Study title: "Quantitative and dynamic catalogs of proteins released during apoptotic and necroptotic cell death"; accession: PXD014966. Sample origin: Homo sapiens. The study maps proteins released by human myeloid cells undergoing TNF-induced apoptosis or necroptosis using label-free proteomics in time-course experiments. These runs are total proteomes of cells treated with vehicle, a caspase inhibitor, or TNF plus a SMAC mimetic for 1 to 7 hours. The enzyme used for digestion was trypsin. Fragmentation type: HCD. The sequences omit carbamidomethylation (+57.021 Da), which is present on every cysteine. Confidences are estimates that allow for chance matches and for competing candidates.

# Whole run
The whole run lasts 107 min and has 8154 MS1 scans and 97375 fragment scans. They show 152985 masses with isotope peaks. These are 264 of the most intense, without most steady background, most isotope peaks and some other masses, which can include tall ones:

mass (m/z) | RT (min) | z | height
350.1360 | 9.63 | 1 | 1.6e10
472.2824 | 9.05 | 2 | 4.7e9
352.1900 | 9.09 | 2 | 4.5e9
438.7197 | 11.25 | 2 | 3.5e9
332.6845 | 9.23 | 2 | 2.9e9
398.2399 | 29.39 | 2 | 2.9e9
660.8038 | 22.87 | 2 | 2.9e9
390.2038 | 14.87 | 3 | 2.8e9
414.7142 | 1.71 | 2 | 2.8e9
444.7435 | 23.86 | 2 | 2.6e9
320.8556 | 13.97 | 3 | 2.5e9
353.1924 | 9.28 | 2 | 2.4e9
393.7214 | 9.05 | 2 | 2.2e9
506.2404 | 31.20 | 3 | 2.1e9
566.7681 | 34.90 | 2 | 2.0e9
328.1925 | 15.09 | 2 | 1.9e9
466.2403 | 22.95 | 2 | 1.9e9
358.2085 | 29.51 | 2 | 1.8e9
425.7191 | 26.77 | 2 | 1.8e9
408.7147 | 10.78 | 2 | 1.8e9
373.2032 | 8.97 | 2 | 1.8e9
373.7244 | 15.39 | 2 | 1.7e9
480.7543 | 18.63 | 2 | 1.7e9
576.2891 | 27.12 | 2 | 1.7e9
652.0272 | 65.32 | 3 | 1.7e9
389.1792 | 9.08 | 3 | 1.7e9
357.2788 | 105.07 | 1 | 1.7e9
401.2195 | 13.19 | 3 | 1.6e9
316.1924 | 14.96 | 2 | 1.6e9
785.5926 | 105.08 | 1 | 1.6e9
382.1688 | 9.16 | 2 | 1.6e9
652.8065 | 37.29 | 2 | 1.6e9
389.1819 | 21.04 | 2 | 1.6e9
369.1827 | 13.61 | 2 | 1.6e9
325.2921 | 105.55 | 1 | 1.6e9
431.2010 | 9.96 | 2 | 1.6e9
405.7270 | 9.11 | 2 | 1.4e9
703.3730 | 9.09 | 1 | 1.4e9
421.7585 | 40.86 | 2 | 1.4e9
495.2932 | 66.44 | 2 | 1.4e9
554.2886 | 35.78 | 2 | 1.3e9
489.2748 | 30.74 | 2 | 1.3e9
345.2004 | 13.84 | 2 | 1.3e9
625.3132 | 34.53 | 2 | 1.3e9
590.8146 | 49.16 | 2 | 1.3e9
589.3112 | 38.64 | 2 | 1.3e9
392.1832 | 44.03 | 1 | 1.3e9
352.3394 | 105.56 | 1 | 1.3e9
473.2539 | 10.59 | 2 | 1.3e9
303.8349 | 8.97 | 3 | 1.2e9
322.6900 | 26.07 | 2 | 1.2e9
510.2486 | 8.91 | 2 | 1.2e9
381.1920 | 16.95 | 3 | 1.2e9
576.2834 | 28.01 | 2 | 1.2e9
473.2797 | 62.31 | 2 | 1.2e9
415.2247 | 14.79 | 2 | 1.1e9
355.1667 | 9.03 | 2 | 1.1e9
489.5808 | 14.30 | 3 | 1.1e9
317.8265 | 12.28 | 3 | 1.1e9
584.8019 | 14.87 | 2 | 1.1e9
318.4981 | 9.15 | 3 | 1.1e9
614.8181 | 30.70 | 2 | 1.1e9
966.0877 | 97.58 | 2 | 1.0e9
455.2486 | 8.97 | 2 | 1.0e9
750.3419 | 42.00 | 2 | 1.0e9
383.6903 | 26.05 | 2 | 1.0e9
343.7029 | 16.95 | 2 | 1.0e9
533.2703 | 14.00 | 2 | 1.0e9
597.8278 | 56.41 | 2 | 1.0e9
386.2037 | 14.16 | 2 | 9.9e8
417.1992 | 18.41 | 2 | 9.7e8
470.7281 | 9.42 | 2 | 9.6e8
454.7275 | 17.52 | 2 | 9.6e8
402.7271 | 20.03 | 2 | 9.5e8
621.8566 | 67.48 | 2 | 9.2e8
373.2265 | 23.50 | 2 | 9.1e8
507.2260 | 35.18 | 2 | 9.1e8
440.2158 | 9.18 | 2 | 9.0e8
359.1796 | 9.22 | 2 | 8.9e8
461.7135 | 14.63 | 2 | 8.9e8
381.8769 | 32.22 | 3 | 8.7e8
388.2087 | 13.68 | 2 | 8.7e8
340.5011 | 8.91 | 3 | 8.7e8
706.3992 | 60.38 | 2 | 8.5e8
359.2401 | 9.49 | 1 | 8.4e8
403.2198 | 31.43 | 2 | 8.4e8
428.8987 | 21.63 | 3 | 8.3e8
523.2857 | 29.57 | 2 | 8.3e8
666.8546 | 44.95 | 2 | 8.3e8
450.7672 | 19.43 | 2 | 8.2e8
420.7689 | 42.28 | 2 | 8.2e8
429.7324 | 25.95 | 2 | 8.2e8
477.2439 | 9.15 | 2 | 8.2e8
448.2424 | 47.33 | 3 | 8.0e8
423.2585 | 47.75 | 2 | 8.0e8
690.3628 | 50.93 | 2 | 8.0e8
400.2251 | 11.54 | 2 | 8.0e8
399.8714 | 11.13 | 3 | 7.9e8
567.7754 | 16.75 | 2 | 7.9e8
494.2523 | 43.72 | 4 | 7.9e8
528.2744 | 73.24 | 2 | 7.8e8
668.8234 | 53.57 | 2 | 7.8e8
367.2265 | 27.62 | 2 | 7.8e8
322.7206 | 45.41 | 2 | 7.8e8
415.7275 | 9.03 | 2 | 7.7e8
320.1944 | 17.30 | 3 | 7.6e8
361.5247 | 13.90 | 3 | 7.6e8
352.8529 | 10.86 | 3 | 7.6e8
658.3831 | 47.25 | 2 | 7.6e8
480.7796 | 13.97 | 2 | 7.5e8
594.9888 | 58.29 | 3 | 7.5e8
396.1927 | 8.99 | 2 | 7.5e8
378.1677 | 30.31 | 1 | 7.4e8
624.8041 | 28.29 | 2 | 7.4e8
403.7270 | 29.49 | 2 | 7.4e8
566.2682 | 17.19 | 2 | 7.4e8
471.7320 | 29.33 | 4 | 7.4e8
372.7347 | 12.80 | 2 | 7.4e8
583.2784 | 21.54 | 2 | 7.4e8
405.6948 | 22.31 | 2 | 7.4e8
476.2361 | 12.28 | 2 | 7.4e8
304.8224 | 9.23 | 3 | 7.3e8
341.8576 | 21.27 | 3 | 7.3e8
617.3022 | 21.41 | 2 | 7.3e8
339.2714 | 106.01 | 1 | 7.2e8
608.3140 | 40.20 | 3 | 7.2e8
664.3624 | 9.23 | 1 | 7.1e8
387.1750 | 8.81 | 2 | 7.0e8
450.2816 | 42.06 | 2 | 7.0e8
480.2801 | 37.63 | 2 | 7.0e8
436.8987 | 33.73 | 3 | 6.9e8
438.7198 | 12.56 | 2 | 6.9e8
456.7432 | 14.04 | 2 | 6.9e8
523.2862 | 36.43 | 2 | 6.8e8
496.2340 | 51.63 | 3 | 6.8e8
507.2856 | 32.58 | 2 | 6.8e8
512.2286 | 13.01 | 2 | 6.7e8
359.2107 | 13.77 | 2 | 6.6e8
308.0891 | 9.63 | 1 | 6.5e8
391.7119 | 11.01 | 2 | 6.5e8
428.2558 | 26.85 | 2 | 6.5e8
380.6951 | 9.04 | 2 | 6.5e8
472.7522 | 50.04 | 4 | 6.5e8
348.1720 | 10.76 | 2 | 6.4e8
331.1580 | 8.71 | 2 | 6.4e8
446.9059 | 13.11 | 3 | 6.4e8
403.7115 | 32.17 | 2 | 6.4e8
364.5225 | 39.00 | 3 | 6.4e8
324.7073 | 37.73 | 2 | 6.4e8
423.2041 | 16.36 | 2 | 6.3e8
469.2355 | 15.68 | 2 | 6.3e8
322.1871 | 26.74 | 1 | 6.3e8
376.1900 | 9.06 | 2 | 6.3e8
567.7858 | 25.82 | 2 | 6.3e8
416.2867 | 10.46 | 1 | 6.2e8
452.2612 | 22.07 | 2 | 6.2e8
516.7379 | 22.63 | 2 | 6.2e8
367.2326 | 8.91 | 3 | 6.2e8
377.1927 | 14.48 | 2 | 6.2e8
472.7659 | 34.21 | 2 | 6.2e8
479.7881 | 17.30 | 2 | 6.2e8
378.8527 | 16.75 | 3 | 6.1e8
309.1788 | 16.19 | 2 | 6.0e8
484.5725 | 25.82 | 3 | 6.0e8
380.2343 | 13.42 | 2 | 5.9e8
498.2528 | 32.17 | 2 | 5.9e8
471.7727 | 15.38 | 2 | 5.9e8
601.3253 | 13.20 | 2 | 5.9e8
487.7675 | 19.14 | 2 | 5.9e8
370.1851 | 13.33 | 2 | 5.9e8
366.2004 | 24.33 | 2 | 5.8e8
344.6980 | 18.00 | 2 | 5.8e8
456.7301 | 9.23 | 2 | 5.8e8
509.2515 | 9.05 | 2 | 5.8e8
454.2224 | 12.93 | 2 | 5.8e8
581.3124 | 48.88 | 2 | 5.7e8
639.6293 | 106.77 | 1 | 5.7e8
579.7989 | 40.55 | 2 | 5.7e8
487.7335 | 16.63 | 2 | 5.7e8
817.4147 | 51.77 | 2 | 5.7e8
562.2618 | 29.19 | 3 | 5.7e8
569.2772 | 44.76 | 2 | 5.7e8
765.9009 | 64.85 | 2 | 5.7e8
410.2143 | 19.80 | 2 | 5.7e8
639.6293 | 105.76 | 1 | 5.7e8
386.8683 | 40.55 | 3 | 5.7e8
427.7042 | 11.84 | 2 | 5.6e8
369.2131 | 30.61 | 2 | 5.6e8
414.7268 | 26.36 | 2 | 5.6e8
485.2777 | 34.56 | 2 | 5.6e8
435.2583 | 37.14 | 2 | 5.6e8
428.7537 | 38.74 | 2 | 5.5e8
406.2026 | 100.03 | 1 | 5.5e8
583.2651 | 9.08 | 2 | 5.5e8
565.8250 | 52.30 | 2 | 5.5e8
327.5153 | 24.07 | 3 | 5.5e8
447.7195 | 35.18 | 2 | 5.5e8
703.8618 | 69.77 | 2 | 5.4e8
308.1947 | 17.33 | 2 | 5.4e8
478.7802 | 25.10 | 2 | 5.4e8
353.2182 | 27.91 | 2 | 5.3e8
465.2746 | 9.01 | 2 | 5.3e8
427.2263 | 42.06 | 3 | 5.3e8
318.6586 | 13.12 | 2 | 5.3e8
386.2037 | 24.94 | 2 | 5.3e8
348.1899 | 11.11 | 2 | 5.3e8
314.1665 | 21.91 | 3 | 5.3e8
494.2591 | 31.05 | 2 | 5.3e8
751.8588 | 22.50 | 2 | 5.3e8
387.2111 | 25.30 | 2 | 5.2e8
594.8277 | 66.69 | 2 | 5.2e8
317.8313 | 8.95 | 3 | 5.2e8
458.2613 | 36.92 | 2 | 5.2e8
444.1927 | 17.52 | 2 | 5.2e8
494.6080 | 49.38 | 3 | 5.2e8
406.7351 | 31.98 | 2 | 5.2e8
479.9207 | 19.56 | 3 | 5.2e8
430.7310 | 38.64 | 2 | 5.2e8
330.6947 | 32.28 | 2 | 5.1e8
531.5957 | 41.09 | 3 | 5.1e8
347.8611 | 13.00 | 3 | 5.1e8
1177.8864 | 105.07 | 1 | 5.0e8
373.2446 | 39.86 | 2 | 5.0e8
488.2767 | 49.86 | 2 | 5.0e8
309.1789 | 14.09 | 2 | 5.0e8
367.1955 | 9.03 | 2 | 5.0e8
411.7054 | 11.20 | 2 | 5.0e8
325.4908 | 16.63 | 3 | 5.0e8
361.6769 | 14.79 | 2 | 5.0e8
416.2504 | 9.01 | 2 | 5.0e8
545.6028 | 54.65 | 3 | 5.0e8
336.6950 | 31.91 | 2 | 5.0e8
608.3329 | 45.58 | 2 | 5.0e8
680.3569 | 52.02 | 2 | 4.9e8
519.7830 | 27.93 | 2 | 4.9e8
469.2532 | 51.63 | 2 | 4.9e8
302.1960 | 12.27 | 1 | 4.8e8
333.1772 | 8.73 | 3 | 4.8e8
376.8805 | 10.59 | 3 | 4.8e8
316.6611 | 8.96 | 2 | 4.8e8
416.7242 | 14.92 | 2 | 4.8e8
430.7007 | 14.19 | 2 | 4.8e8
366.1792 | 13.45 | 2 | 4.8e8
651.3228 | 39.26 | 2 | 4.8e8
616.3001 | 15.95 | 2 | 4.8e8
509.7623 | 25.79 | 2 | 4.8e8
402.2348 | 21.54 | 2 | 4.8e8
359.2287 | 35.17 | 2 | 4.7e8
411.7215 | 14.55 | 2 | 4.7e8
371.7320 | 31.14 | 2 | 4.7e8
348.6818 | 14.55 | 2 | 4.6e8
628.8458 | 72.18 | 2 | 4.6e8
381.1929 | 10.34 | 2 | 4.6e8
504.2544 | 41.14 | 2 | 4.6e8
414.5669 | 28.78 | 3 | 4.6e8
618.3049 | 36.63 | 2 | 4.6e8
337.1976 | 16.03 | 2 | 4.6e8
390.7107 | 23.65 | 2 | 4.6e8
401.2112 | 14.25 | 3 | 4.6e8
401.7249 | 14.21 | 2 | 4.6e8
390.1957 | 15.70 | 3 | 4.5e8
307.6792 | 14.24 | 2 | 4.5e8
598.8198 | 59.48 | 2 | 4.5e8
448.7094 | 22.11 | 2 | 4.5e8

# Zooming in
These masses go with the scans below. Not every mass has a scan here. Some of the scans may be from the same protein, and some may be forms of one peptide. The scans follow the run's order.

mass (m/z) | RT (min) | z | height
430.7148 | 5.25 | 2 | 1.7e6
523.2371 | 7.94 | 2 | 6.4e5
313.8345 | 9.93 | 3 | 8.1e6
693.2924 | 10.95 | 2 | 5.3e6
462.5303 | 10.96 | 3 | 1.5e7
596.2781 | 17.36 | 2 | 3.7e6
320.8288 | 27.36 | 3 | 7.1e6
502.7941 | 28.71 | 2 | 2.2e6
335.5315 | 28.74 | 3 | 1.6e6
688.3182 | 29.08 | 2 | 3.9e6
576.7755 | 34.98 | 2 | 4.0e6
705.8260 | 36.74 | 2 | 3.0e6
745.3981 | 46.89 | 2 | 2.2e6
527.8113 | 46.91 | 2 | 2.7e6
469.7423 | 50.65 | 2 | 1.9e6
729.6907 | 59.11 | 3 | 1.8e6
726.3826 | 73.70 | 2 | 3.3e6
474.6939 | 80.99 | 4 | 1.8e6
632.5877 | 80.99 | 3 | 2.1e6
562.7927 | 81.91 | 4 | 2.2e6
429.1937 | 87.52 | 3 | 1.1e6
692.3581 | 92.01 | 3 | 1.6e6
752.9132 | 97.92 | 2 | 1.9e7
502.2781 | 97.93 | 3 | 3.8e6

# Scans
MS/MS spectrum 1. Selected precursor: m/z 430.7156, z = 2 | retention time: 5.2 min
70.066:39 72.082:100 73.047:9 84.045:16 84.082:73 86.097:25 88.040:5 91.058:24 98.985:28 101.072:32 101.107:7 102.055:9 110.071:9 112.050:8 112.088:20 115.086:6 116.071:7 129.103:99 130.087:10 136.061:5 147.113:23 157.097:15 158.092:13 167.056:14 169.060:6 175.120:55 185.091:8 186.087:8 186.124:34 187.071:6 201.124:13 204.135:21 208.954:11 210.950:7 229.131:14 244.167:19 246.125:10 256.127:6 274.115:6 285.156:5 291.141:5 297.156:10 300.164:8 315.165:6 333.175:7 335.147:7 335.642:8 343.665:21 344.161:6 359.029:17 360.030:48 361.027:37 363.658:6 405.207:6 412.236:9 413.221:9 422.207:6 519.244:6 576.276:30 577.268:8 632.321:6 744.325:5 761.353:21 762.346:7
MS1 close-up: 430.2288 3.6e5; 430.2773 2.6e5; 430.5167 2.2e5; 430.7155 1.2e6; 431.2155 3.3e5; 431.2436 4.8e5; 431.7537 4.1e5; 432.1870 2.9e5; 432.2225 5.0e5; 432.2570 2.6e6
Peptide call: VGQGNTER 99%
Source protein: Tyrosine-protein phosphatase non-receptor type 11 (PTPN11, Q06124)
What each peak is: Imm-V = 72.082, Imm-E-H2O = 84.045, Imm-Q = 101.072, Imm-E = 102.055, Imm-R-NH3 = 112.088, a2 = 129.103, b2 = 157.097, y1-NH3 = 158.092, y1 = 175.120, b3 = 285.156, y6-H2O^2 = 343.665, y6-NH3^2 = 344.161, y3 = 405.207, precursor-NH3^2 = 422.207, y4 = 519.244, y5 = 576.276, y7-NH3 = 744.325, y7 = 761.353

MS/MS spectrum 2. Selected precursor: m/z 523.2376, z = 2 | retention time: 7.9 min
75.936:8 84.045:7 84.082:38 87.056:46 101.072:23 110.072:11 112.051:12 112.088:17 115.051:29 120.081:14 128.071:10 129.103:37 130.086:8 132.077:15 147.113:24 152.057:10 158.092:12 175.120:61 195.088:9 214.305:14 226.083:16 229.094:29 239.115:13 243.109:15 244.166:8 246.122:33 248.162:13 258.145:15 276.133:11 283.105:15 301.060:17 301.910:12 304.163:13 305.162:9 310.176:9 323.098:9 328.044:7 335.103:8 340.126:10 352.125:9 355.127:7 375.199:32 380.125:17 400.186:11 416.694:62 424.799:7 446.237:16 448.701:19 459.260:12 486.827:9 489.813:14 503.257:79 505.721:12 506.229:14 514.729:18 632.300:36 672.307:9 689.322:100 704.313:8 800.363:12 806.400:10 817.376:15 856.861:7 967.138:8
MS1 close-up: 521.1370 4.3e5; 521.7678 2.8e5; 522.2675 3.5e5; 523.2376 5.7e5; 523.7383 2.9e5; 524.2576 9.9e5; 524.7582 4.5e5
Peptide call: GGNQGEGAAER 99%
Source protein: Acyl-CoA 6-desaturase (FADS2, O95864)
What each peak is: Imm-E-H2O = 84.045, a2 = 87.056, Imm-Q = 101.072, Imm-R-NH3 = 112.088, b2 = 115.051, y1-NH3 = 158.092, y1 = 175.120, b3 = 229.094, internal NQ = 243.109, y2 = 304.163, b4-NH3 = 340.126, y3 = 375.199, y8-H2O^2 = 400.186, y4 = 446.237, y5 = 503.257, precursor-NH3^2 = 514.729, y6 = 632.300, y7 = 689.322, y8-NH3 = 800.363, y8 = 817.376

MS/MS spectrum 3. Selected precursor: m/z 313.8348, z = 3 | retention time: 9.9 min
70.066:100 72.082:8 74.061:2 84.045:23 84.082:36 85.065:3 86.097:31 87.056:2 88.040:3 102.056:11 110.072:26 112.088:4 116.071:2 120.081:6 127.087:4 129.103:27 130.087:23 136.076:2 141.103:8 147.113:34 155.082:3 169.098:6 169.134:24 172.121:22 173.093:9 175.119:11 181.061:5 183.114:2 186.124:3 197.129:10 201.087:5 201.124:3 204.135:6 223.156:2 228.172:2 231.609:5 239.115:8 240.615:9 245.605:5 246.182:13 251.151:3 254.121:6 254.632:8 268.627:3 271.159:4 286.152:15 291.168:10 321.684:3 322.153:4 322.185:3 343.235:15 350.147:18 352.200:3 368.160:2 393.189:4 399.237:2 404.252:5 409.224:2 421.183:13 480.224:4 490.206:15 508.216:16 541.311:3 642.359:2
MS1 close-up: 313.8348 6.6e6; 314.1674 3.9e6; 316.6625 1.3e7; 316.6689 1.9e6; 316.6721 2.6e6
Peptide call: PAETHLSGK 85%; alternatively ETHASAPVK 10%
What each peak is (top candidate): Imm-P = 70.066, y1^2 = 74.061, Imm-E-H2O = 84.045, Imm-K-NH3 = 84.082, Imm-L/I = 86.097, Imm-E = 102.056, Imm-H = 110.072, y1-H2O = 129.103, y1-NH3 = 130.087, a2 = 141.103, y1 = 147.113, b2 = 169.098, y2-H2O = 186.124, y2 = 204.135, b5^2 = 268.627, y5^2 = 271.159, y3 = 291.168, y6^2 = 321.684, internal ETH-H2O = 350.147, internal THL = 352.200, internal ETH = 368.160, y4 = 404.252, y5 = 541.311, y6 = 642.359

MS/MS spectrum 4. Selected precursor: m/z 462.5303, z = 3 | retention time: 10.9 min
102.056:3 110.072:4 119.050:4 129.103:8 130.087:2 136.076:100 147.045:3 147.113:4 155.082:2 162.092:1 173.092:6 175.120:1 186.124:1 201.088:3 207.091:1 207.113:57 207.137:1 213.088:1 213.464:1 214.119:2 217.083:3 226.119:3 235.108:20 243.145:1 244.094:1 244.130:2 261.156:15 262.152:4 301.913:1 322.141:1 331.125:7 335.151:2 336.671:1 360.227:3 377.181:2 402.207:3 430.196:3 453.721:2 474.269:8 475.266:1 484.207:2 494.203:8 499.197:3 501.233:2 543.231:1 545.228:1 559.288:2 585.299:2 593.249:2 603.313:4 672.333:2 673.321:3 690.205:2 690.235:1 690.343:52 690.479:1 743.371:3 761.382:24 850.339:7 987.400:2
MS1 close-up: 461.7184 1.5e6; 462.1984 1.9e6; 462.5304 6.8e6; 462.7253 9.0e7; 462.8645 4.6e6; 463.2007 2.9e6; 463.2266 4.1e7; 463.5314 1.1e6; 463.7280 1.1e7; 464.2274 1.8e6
Peptide call: AETPHGAEEECR 90%
Source protein: Transforming acidic coiled-coil-containing protein 3 (TACC3, Q9Y6A5)
What each peak is: Imm-E = 102.056, Imm-H = 110.072, a2 = 173.092, y1 = 175.120, b2 = 201.088, y2 = 335.151, y8^2 = 494.203, y10^2 = 593.249, y7 = 850.339, y8 = 987.400
Likely also present: YASENVNK (2+, m/z 462.73): y1 = 147.113, b2 = 235.108, y2 = 261.156, b3 = 322.141, y3 = 360.227, y4 = 474.269, y5 = 603.313, y6 = 690.343, y7 = 761.382

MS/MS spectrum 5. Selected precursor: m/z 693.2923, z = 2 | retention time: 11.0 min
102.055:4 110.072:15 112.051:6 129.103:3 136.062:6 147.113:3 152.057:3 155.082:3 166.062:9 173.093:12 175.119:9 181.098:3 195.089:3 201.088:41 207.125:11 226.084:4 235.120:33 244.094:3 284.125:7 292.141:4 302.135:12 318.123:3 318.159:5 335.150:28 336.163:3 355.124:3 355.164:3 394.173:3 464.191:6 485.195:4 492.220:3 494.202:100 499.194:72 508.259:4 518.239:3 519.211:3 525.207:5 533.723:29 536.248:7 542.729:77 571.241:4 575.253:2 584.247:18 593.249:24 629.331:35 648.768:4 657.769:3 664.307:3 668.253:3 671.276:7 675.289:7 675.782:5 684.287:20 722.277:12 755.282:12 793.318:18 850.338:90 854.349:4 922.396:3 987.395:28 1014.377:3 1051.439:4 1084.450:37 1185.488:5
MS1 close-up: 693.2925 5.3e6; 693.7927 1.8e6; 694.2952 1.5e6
Same neutral mass as scan 4, in a different charge state and at about the same time. The peaks in common include scan 4's b2, y1, y2, y7, y8, y8^2 and y10^2.
Peptide call: AETPHGAEEECR 99%
Source protein: Transforming acidic coiled-coil-containing protein 3 (TACC3, Q9Y6A5)
What each peak is: Imm-E = 102.055, Imm-H = 110.072, a2 = 173.093, y1 = 175.119, internal HG = 195.089, b2 = 201.088, internal PH-CO = 207.125, internal PH = 235.120, b3-H2O = 284.125, internal PHG = 292.141, b3 = 302.135, y2-NH3 = 318.123, y2 = 335.150, y3 = 464.191, y8-H2O^2 = 485.195, internal PHGAE = 492.220, y8^2 = 494.202, b5-H2O = 518.239, y9-H2O^2 = 533.723, b5 = 536.248, y9^2 = 542.729, b6-H2O = 575.253, y10-H2O^2 = 584.247, y10^2 = 593.249, y11-H2O^2 = 648.768, y11^2 = 657.769, b7 = 664.307, precursor-H2O^2 = 684.287, y5 = 722.277, y6 = 793.318, y7 = 850.338, b9 = 922.396, y8 = 987.395, b10 = 1051.439, y9 = 1084.450, y10 = 1185.488

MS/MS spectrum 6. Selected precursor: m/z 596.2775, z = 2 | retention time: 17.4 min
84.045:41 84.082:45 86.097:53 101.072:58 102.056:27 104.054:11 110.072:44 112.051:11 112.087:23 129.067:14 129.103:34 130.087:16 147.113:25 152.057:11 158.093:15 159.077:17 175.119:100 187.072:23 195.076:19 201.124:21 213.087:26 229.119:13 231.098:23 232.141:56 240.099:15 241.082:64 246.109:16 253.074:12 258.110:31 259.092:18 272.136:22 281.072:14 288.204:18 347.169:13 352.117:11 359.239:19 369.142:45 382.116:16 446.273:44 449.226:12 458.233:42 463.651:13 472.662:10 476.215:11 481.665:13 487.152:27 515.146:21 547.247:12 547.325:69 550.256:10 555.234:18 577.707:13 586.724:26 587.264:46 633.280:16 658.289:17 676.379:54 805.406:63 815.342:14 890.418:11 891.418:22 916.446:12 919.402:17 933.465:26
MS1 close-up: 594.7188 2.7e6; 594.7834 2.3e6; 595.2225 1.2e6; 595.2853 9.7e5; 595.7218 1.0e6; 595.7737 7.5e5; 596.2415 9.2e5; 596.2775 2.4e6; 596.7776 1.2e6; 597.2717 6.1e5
Peptide call: EEQEETSAIR 99%
Source protein: Protein transport protein Sec24D (SEC24D, O94855)
What each peak is: Imm-E-H2O = 84.045, Imm-L/I = 86.097, Imm-Q = 101.072, a1 = 102.056, Imm-R-NH3 = 112.087, y1-NH3 = 158.093, internal SA = 159.077, y1 = 175.119, a2 = 231.098, internal EQ-H2O = 240.099, b2-H2O = 241.082, internal EQ = 258.110, b2 = 259.092, y2 = 288.204, y3 = 359.239, b3-H2O = 369.142, y4 = 446.273, y8-H2O^2 = 458.233, y5 = 547.325, y7 = 805.406, y8-NH3 = 916.446, y8 = 933.465

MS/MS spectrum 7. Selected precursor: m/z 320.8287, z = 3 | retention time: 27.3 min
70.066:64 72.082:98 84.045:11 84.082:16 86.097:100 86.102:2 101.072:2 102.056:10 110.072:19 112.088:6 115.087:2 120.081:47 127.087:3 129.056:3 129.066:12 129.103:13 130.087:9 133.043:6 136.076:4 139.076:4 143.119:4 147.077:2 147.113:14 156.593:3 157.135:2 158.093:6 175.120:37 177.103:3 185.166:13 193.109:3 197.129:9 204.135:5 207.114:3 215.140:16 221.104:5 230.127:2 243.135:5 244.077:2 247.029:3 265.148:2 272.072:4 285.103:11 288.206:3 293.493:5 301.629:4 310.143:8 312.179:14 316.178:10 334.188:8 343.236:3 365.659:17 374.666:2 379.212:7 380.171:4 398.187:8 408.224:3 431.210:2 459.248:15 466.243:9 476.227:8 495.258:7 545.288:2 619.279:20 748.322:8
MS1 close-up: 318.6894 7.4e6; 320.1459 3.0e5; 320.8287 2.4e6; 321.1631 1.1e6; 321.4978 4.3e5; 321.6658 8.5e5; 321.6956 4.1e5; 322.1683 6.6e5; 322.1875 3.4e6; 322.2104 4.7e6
Peptide call: VLECFHR 99%
Source protein: MAP kinase-activated protein kinase 3 (MAPKAPK3, Q16644)
What each peak is: Imm-V = 72.082, Imm-E-H2O = 84.045, Imm-L/I = 86.097, Imm-E = 102.056, Imm-H = 110.072, Imm-R-NH3 = 112.088, Imm-F = 120.081, Imm-C(cam) = 133.043, y2^2 = 156.593, y1-NH3 = 158.093, y1 = 175.120, a2 = 185.166, internal LE-CO = 215.140, y3^2 = 230.127, internal LE = 243.135, y4-NH3^2 = 301.629, y4^2 = 310.143, y2 = 312.179, y5-H2O^2 = 365.659, y5^2 = 374.666, y6^2 = 431.210, y3 = 459.248, y4 = 619.279, y5 = 748.322

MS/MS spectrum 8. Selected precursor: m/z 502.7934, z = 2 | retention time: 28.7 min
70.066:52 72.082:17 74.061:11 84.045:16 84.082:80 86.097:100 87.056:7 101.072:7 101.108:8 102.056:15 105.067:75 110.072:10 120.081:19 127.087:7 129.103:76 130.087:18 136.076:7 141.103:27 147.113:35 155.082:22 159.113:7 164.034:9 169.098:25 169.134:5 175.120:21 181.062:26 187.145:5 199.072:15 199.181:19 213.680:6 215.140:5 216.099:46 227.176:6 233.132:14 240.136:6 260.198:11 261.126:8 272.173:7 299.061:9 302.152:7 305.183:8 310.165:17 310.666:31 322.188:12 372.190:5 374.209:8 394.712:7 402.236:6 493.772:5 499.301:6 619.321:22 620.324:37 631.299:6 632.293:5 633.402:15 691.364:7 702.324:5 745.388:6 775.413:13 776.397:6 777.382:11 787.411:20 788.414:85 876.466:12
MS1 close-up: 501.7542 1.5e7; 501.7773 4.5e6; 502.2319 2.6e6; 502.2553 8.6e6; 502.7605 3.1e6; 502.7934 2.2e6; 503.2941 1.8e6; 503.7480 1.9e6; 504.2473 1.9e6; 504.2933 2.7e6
Peptide call: KQDPYLLK 98%
Source protein: Transducin beta-like protein 2 (TBL2, Q9Y4P3)
What each peak is: Imm-P = 70.066, Imm-Q-NH3 = 84.045, Imm-K-NH3 = 84.082, Imm-L/I = 86.097, Imm-Q = 101.072, a1 = 101.108, y1-H2O = 129.103, y1-NH3 = 130.087, Imm-Y = 136.076, y1 = 147.113, b2-NH3 = 240.136, y2 = 260.198, b3 = 372.190, internal PYL = 374.209, b5 = 632.293, y5 = 633.402, b6 = 745.388, y7 = 876.466

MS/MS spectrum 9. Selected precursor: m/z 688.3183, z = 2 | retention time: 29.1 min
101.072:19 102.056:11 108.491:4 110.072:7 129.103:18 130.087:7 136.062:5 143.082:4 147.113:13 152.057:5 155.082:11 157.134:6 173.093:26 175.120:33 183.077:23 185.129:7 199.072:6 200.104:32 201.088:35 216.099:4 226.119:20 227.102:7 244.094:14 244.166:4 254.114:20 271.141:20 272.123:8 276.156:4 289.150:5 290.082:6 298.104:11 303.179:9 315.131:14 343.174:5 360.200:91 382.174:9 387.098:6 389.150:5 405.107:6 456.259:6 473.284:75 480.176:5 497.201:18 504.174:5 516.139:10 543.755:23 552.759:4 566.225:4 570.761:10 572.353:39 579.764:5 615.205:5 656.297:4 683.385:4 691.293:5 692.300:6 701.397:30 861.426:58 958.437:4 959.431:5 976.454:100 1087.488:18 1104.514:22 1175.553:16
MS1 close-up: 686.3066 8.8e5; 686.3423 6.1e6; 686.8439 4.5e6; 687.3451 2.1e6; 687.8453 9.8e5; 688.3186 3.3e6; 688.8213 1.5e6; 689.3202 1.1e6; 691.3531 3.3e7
Peptide call: EAAQDCEVLGQR 99%
Source protein: Thromboxane-A synthase (TBXAS1, P24557)
What each peak is: Imm-Q = 101.072, a1 = 102.056, internal AA = 143.082, a2 = 173.093, y1 = 175.120, b2-H2O = 183.077, internal AQ = 200.104, b2 = 201.088, internal QD-CO = 216.099, internal QD = 244.094, b3-H2O = 254.114, internal AAQ = 271.141, b3 = 272.123, internal CE = 290.082, y2 = 303.179, internal AQD = 315.131, y3-NH3 = 343.174, y3 = 360.200, b4-H2O = 382.174, internal DCE-H2O = 387.098, internal CEV = 389.150, internal DCE = 405.107, y4-NH3 = 456.259, y4 = 473.284, b5-H2O = 497.201, internal DCEV = 504.174, y9-H2O^2 = 543.755, y9^2 = 552.759, y5 = 572.353, y10-NH3^2 = 579.764, y6-H2O = 683.385, y6 = 701.397, y7 = 861.426, y8-H2O = 958.437, y8-NH3 = 959.431, y8 = 976.454, y9-NH3 = 1087.488, y9 = 1104.514, y10 = 1175.553

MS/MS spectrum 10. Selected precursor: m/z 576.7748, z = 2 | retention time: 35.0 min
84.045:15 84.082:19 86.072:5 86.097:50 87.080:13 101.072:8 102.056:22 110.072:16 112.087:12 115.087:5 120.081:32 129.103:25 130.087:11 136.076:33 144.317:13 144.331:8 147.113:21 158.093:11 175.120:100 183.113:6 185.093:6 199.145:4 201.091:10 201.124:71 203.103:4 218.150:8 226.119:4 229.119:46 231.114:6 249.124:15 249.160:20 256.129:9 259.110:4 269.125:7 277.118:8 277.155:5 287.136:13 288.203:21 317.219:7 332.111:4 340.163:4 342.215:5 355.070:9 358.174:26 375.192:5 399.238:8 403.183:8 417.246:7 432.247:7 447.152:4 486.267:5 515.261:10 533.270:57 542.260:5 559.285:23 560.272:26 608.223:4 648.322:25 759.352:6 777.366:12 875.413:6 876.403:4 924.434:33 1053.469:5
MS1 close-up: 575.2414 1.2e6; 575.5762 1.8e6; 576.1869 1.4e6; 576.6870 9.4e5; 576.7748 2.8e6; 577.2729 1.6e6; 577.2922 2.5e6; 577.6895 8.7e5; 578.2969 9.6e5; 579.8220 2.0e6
Peptide call: VEFESEDVAK 99%
Source protein: MKI67 FHA domain-interacting nucleolar phosphoprotein (NIFK, Q9BYG3)
What each peak is: Imm-E-H2O = 84.045, Imm-K-NH3 = 84.082, Imm-E = 102.056, Imm-F = 120.081, y1-H2O = 129.103, y1-NH3 = 130.087, y1 = 147.113, a2 = 201.124, y2 = 218.150, b2 = 229.119, y3 = 317.219, internal SED = 332.111, b3-H2O = 358.174, y4 = 432.247, y6 = 648.322, y7-H2O = 759.352, y7 = 777.366, y8 = 924.434, y9 = 1053.469

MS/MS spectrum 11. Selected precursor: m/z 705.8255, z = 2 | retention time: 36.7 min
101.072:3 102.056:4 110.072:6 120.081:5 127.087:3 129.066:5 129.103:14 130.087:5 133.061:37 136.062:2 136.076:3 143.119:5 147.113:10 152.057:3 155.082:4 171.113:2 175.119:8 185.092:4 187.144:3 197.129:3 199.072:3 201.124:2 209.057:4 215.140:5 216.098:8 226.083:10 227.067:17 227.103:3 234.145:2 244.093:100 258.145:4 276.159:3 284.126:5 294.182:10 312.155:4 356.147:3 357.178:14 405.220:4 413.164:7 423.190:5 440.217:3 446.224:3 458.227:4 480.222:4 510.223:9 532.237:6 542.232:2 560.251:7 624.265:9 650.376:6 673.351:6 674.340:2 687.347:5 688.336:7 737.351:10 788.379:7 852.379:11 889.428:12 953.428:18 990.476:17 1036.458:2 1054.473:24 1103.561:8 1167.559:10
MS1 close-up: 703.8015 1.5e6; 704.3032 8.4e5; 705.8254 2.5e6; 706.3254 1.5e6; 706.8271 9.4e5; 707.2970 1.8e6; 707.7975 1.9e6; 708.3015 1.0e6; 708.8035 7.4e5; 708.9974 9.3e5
Peptide call: DQLTTDLNSM(ox)EK 99%
Source protein: Transforming acidic coiled-coil-containing protein 3 (TACC3, Q9Y6A5)
What each peak is: Imm-Q = 101.072, Imm-E = 102.056, y1-H2O = 129.103, y1-NH3 = 130.087, y1 = 147.113, internal LT-CO = 187.144, internal LT-H2O = 197.129, internal LT = 215.140, a2 = 216.098, b2-H2O = 226.083, b2-NH3 = 227.067, b2 = 244.093, y2-H2O = 258.145, y2 = 276.159, b3 = 357.178, y3 = 423.190, b4-H2O = 440.217, y4-CH4SO = 446.224, b4 = 458.227, y4 = 510.223, y5 = 624.265, y6-CH4SO = 673.351, y6 = 737.351, y7-CH4SO = 788.379, y7 = 852.379, y8-CH4SO = 889.428, y8 = 953.428, y9-CH4SO = 990.476, y9-H2O = 1036.458, y9 = 1054.473, y10-CH4SO = 1103.561, y10 = 1167.559

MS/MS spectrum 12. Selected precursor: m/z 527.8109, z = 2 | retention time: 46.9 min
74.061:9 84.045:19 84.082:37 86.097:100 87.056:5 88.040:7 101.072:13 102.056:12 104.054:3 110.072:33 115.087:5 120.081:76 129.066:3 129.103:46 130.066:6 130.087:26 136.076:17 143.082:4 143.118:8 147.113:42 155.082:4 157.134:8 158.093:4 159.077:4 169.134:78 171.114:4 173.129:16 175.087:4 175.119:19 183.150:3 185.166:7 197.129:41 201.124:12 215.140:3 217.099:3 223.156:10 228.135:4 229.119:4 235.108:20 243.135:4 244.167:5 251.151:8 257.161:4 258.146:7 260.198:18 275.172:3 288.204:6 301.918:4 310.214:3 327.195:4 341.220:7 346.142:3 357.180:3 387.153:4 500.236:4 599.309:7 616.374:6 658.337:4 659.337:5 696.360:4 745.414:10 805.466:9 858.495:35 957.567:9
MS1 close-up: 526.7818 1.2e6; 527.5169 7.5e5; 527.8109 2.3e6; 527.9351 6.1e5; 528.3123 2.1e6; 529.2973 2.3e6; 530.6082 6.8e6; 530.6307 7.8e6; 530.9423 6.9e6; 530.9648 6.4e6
Peptide call: PVLEEQVIK 99%
Source protein: Kinectin (KTN1, Q86UP2)
What each peak is: Imm-E-H2O = 84.045, Imm-K-NH3 = 84.082, Imm-L/I = 86.097, Imm-Q = 101.072, Imm-E = 102.056, y1-H2O = 129.103, y1-NH3 = 130.087, y1 = 147.113, a2 = 169.134, b2 = 197.129, internal LE-CO = 215.140, internal QV = 228.135, internal LE = 243.135, y4^2 = 244.167, y2 = 260.198, b3 = 310.214, internal QVI = 341.220, internal EQV = 357.180, internal EEQ = 387.153, internal LEEQ = 500.236, y5 = 616.374, b6 = 696.360, y6 = 745.414, y7 = 858.495, y8 = 957.567

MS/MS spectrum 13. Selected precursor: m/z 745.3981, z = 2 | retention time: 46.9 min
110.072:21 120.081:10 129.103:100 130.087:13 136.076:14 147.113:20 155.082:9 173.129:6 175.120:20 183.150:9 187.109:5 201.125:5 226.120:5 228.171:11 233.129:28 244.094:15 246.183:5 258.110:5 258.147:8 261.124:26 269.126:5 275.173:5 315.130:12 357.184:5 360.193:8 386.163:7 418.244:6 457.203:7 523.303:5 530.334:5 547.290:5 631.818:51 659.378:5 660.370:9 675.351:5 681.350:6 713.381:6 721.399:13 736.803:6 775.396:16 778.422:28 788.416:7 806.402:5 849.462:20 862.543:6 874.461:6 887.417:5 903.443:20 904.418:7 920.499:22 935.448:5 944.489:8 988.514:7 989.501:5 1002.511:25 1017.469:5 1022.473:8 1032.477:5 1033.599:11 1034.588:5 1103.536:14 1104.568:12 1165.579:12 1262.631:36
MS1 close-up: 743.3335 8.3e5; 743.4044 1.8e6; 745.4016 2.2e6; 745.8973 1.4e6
Peptide call: DQAAALAAGPTPPGPR 90%
Source protein: Protein lyl-1 (LYL1, P12980)
What each peak is: y1 = 175.120, b2 = 244.094, b3 = 315.130, b4 = 386.163, b5 = 457.203, y5 = 523.303, y7 = 721.399, y8 = 778.422, y9 = 849.462, y10 = 920.499
Likely also present: KVPYVDEEGNLVK (2+, m/z 745.40): y1 = 147.113, b2 = 228.171, y2 = 246.183, y5 = 530.334, y6 = 659.378, y7 = 788.416, y8 = 903.443, y9 = 1002.511, y10 = 1165.579, y11 = 1262.631

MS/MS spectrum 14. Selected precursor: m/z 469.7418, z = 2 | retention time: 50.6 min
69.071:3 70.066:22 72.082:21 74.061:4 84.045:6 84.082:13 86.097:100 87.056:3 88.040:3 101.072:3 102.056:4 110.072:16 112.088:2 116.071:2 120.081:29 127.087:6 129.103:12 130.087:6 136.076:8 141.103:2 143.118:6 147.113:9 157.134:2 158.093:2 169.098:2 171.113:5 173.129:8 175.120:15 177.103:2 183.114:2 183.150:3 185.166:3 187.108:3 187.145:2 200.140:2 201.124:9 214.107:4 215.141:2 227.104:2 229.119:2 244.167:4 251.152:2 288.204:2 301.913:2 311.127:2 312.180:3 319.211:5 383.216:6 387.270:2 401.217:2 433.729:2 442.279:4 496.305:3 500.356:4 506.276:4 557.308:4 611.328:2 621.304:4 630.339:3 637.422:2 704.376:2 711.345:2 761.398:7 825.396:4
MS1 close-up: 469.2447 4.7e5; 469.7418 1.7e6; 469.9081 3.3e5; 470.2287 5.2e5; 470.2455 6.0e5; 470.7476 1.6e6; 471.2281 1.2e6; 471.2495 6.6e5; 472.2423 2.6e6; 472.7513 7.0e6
Peptide call: IGFDAIM(ox)R 95%
Source protein: Protein transport protein Sec24D (SEC24D, O94855)
What each peak is: Imm-L/I = 86.097, Imm-D = 88.040, Imm-R-NH3 = 112.088, Imm-F = 120.081, a2 = 143.118, y1-NH3 = 158.093, b2 = 171.113, y1 = 175.120, y4-CH4SO = 442.279, y4 = 506.276, y5-CH4SO = 557.308, y5 = 621.304, y6-CH4SO = 704.376, y7-CH4SO = 761.398, y7 = 825.396

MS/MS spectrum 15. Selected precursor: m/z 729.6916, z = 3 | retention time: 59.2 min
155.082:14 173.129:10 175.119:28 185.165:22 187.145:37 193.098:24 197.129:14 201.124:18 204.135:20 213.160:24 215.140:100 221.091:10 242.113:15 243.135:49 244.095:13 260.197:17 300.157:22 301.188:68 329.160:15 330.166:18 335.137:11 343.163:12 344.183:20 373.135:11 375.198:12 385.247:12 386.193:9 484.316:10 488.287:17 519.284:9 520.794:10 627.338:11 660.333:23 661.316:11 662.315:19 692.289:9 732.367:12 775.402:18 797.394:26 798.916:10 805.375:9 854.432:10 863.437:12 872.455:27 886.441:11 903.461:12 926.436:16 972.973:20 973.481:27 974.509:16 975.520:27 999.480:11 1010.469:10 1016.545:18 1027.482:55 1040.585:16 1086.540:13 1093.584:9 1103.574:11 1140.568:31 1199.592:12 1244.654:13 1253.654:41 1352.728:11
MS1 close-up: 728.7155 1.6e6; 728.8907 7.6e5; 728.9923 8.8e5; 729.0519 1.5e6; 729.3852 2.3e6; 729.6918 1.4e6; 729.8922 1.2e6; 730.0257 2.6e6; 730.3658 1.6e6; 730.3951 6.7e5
Peptide call: IEGYEDQVLITEHGDLGNGK 99%
Source protein: F-actin-capping protein subunit alpha-2 (CAPZA2, P47755)
What each peak is: y2 = 204.135, a2 = 215.140, b2 = 243.135, b3 = 300.157, internal DQV = 343.163, internal EDQ = 373.135, y4 = 375.198, y5 = 488.287, y12^2 = 627.338, y7 = 660.333, y8 = 797.394, y9 = 926.436, y18^2 = 972.973, y18^2+i = 973.481, y10-NH3 = 1010.469, y10 = 1027.482, y11 = 1140.568, y12 = 1253.654, y13 = 1352.728
Likely also present: TIEVLQLQDQGSK (2+, m/z 729.90): b3 = 344.183, y6 = 662.315, y7 = 775.402, y8 = 903.461, y9 = 1016.545, y11 = 1244.654

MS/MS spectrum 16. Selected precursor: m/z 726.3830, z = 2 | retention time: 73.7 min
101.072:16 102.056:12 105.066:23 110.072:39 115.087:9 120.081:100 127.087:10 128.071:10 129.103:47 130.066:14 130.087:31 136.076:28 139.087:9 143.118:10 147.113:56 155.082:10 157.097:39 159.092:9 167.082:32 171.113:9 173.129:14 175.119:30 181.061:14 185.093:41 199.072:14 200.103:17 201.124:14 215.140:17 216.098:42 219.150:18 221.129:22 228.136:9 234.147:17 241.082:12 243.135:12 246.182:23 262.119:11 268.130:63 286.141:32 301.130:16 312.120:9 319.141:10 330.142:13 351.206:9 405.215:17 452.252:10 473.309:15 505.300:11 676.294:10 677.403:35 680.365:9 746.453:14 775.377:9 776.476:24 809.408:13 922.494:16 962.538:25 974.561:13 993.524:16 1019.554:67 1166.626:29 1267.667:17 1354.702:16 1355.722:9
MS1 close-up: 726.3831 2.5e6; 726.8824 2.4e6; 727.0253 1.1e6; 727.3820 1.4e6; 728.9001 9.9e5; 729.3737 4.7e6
Peptide call: PSTFGGEVGFNIVK 99%
Source protein: Prostaglandin G/H synthase 1 (PTGS1, P23219)
What each peak is: Imm-E = 102.056, Imm-F = 120.081, y1-H2O = 129.103, y1-NH3 = 130.087, y1 = 147.113, a2 = 157.097, b2-H2O = 167.082, b2 = 185.093, internal NI = 228.136, y2 = 246.182, internal FN = 262.119, b3-H2O = 268.130, b3 = 286.141, internal GFN = 319.141, y4 = 473.309, b7 = 676.294, y6 = 677.403, y7 = 776.476, y9 = 962.538, y10 = 1019.554, y11 = 1166.626, y12 = 1267.667, y13 = 1354.702

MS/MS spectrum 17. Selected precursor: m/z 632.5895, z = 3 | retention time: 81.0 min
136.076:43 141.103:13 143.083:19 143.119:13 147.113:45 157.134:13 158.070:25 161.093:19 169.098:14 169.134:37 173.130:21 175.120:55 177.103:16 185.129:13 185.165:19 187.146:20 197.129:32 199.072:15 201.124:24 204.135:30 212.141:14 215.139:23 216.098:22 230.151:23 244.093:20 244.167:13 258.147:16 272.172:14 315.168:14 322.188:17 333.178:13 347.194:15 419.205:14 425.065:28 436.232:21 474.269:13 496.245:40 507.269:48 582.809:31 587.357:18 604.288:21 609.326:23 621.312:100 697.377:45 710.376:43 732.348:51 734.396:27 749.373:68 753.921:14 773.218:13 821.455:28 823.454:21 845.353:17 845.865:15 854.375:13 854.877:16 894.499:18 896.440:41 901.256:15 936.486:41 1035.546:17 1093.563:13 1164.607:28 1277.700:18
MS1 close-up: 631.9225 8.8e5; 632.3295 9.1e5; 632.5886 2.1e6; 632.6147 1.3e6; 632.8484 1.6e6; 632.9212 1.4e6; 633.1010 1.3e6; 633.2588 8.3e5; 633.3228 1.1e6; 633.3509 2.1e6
Peptide call: NEQAFEEVFQNANFR, carrying an iron(III) ion in place of three protons (+52.911 Da) at an undetermined site 90%
Source protein: Replication protein A 70 kDa DNA-binding subunit (RPA1, P27694)
What each peak is: y1 = 175.120, y2 = 322.188, y3-NH3 = 419.205, b3 = 425.065, y3 = 436.232, y4 = 507.269, y5-NH3 = 604.288, y5 = 621.312, y6-NH3 = 732.348, y6 = 749.373, y7 = 896.440, b7 = 901.256

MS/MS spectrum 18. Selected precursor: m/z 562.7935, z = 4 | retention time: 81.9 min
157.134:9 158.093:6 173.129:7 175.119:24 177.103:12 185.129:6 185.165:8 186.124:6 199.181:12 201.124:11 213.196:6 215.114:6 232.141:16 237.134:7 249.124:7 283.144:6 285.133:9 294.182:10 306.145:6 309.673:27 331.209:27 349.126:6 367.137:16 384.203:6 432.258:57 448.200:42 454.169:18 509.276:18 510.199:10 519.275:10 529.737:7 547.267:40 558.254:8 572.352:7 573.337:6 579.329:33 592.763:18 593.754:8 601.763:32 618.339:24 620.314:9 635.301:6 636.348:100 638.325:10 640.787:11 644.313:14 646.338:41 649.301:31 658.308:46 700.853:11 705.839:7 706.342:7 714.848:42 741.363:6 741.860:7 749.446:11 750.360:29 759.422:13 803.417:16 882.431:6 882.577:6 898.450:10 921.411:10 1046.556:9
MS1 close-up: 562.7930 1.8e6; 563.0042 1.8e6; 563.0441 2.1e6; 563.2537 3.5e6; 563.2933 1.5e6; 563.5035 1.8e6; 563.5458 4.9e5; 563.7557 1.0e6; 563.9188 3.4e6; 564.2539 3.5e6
Peptide call: DNHSPEIQHGSLLALGFTVGR 99%
Source protein: Proteasome adapter and scaffold protein ECM29 (ECPAS, Q5VYK3)
What each peak is: internal LA-CO = 157.134, y1-NH3 = 158.093, internal SL-CO = 173.129, y1 = 175.119, internal LA = 185.129, internal SL = 201.124, y2-NH3 = 215.114, y2 = 232.141, internal FT = 249.124, internal GFT = 306.145, y6-H2O^2 = 309.673, y3 = 331.209, b3-H2O = 349.126, b3 = 367.137, y4 = 432.258, b4 = 454.169, b9^2 = 529.737, b10^2 = 558.254, y5 = 579.329, b11-H2O^2 = 592.763, b11^2 = 601.763, y6-H2O = 618.339, y6 = 636.348, b12-H2O^2 = 649.301, b12^2 = 658.308, b13-H2O^2 = 705.839, b13-NH3^2 = 706.342, b13^2 = 714.848, b14-H2O^2 = 741.363, b14-NH3^2 = 741.860, b14^2 = 750.360, b8 = 921.411

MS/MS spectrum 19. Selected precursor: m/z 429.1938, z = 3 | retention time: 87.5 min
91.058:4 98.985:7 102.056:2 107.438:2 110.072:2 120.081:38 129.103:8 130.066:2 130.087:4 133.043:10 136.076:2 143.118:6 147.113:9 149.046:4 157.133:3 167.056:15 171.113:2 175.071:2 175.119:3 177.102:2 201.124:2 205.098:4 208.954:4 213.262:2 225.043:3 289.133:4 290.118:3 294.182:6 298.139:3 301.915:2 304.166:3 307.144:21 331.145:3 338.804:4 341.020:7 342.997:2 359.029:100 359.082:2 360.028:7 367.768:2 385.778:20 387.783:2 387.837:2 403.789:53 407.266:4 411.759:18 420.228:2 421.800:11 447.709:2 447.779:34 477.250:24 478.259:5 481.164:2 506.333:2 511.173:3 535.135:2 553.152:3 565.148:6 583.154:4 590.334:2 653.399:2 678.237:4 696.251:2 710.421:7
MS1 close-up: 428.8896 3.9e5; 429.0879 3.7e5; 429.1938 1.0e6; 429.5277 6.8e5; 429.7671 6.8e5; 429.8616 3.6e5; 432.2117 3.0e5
Peptide call: DSLVDIIGICK with an iron(III) ion in place of three protons (+52.911 Da); the site is not settled 90%
Source protein: Replication protein A 70 kDa DNA-binding subunit (RPA1, P27694)
What each peak is: y1-H2O = 129.103, y1-NH3 = 130.087, Imm-C(cam) = 133.043, y1 = 147.113, y2-H2O = 289.133, y2-NH3 = 290.118, y2 = 307.144, y3 = 420.228, y4 = 477.250, b5-H2O = 565.148, b5 = 583.154, y5 = 590.334, b6-H2O = 678.237

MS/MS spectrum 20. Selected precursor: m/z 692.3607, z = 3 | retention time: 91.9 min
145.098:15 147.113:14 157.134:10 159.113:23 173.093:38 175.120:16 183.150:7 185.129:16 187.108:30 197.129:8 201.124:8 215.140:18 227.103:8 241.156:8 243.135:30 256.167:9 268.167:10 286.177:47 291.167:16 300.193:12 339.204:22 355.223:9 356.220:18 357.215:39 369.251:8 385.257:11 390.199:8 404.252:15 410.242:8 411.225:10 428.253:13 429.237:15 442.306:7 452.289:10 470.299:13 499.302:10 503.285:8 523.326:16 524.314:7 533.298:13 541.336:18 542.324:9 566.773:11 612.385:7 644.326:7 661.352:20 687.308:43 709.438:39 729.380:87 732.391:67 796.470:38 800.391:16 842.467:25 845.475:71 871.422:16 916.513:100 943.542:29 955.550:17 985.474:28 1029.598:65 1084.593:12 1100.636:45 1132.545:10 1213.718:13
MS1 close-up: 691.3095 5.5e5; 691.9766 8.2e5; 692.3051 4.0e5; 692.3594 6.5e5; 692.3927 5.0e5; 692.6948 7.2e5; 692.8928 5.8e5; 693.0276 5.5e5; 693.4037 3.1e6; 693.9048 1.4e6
Peptide call: RATENDIANFFSPLNPIR 99%
Source protein: Heterogeneous nuclear ribonucleoprotein H3 (HNRNPH3, P31942)
What each peak is: y1 = 175.120, y6^2 = 355.223, y3 = 385.257, y4 = 499.302, b10^2 = 566.773, y5 = 612.385, b6 = 687.308, y6 = 709.438, y7 = 796.470, b7 = 800.391, b8 = 871.422, y8 = 943.542, b9 = 985.474, b10 = 1132.545

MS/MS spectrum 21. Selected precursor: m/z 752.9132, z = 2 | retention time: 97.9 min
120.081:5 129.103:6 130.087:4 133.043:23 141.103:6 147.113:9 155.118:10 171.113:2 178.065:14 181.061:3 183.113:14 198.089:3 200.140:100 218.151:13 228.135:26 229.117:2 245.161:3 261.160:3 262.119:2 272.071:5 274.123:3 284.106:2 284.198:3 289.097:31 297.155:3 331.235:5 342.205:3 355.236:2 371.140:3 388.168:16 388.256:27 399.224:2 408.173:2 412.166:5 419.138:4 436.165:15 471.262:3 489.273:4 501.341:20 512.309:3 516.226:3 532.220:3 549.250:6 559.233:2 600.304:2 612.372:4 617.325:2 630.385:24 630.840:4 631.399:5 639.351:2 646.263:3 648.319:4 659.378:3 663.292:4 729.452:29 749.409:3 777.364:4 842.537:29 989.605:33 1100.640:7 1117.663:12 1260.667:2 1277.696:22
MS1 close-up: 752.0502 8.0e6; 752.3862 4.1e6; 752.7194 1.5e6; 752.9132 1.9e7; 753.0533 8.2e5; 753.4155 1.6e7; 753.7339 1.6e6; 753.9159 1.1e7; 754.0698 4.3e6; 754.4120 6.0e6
Peptide call: NICQFLVEIGLAK 99%
Source protein: Eukaryotic translation initiation factor 1 (EIF1, P41567)
What each peak is: Imm-F = 120.081, y1-H2O = 129.103, y1-NH3 = 130.087, Imm-C(cam) = 133.043, y1 = 147.113, internal IG = 171.113, a2 = 200.140, y2 = 218.151, b2 = 228.135, internal VE = 229.117, internal FL = 261.160, internal IC = 274.123, internal IGL = 284.198, internal CQ = 289.097, y3 = 331.235, internal LVE = 342.205, internal IGLA = 355.236, b3-NH3 = 371.140, b3 = 388.168, y4 = 388.256, internal VEIG = 399.224, internal CQF = 436.165, internal FLVE = 489.273, y5 = 501.341, b4 = 516.226, internal ICQF = 549.250, y6-H2O = 612.372, y6 = 630.385, y11-NH3^2 = 630.840, y11^2 = 639.351, b5-NH3 = 646.263, b5 = 663.292, y7 = 729.452, y8 = 842.537, y9 = 989.605, y10-NH3 = 1100.640, y10 = 1117.663, y11-NH3 = 1260.667, y11 = 1277.696

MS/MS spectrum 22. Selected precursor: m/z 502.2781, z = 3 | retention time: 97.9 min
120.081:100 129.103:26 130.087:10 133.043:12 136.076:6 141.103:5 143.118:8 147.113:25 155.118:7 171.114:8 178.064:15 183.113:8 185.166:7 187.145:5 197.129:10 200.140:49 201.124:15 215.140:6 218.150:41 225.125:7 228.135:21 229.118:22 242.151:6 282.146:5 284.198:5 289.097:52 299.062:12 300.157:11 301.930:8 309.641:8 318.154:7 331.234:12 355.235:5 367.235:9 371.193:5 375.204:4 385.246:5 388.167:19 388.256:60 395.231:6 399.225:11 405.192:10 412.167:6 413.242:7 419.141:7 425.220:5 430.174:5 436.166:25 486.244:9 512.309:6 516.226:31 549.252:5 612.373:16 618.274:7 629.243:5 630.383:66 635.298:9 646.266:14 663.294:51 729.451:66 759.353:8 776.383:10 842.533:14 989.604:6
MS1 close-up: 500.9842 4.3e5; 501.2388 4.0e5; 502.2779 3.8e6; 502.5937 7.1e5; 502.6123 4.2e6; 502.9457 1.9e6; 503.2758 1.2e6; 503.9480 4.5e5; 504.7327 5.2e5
The same neutral mass as scan 21, in a different charge state and at about the same time. Recurring here: scan 21's y1, y2, y3, y4, y6, y7, y8 and y9.
Peptide call: NICQFLVEIGLAK 99%
Source protein: Eukaryotic translation initiation factor 1 (EIF1, P41567)
What each peak is: Imm-F = 120.081, y1-H2O = 129.103, y1-NH3 = 130.087, Imm-C(cam) = 133.043, internal IG-CO = 143.118, y1 = 147.113, internal IG = 171.114, a2 = 200.140, y2-NH3 = 201.124, y2 = 218.150, b2 = 228.135, internal VE = 229.118, internal GLA = 242.151, internal EIG-H2O = 282.146, internal IGL = 284.198, internal CQ = 289.097, internal EIG = 300.157, y3 = 331.234, internal IGLA = 355.235, b3 = 388.167, y4 = 388.256, internal VEIG = 399.225, internal EIGL = 413.242, internal CQF = 436.166, b4 = 516.226, internal ICQF = 549.252, y6-H2O = 612.373, y6 = 630.383, a5 = 635.298, b5-NH3 = 646.266, b5 = 663.294, y7 = 729.451, b6-NH3 = 759.353, b6 = 776.383, y8 = 842.533, y9 = 989.604

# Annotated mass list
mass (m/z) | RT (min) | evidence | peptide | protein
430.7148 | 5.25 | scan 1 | VGQGNTER | PTPN11
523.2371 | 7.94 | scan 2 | GGNQGEGAAER | FADS2
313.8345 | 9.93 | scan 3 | PAETHLSGK | -
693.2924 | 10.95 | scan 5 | AETPHGAEEECR | TACC3
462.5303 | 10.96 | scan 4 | AETPHGAEEECR | TACC3
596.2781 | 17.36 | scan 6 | EEQEETSAIR | SEC24D
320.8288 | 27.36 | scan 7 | VLECFHR | MAPKAPK3
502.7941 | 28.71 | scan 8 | KQDPYLLK | TBL2
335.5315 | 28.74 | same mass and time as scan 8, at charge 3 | KQDPYLLK | TBL2
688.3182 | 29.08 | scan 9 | EAAQDCEVLGQR | TBXAS1
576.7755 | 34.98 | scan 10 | VEFESEDVAK | NIFK
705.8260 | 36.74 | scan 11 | DQLTTDLNSM(ox)EK | TACC3
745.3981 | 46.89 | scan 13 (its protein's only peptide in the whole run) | DQAAALAAGPTPPGPR | LYL1 (rests on one peptide)
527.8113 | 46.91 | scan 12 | PVLEEQVIK | KTN1
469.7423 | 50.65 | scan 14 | IGFDAIM(ox)R | SEC24D
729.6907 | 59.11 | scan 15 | IEGYEDQVLITEHGDLGNGK | CAPZA2
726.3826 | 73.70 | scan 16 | PSTFGGEVGFNIVK | PTGS1
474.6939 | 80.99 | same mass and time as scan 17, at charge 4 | NEQAFEEVFQNANFR with an iron(III) ion in place of three protons (+52.911 Da); the site is not settled | RPA1
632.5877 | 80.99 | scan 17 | NEQAFEEVFQNANFR with an iron(III) ion in place of three protons (+52.911 Da) (unlocalised) | RPA1
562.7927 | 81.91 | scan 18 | DNHSPEIQHGSLLALGFTVGR | ECPAS
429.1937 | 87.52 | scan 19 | DSLVDIIGICK with an iron(III) ion in place of three protons (+52.911 Da) (unlocalised) | RPA1
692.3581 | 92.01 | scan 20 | RATENDIANFFSPLNPIR | HNRNPH3
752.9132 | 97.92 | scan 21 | NICQFLVEIGLAK | EIF1
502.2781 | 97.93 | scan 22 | NICQFLVEIGLAK | EIF1

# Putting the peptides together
- Scans 4, 5 and 11: 2 peptides of Transforming acidic coiled-coil-containing protein 3 (TACC3, Q9Y6A5). These scans cover residues 226-237 and 709-720 of its 838 residues.
- Scans 6 and 14: 2 peptides of Protein transport protein Sec24D (SEC24D, O94855). These scans cover residues 475-484 and 685-692 of its 1032 residues.
- Scans 17 and 19: 2 peptides of Replication protein A 70 kDa DNA-binding subunit (RPA1, P27694). These scans cover residues 314-324 and 554-568 of its 616 residues.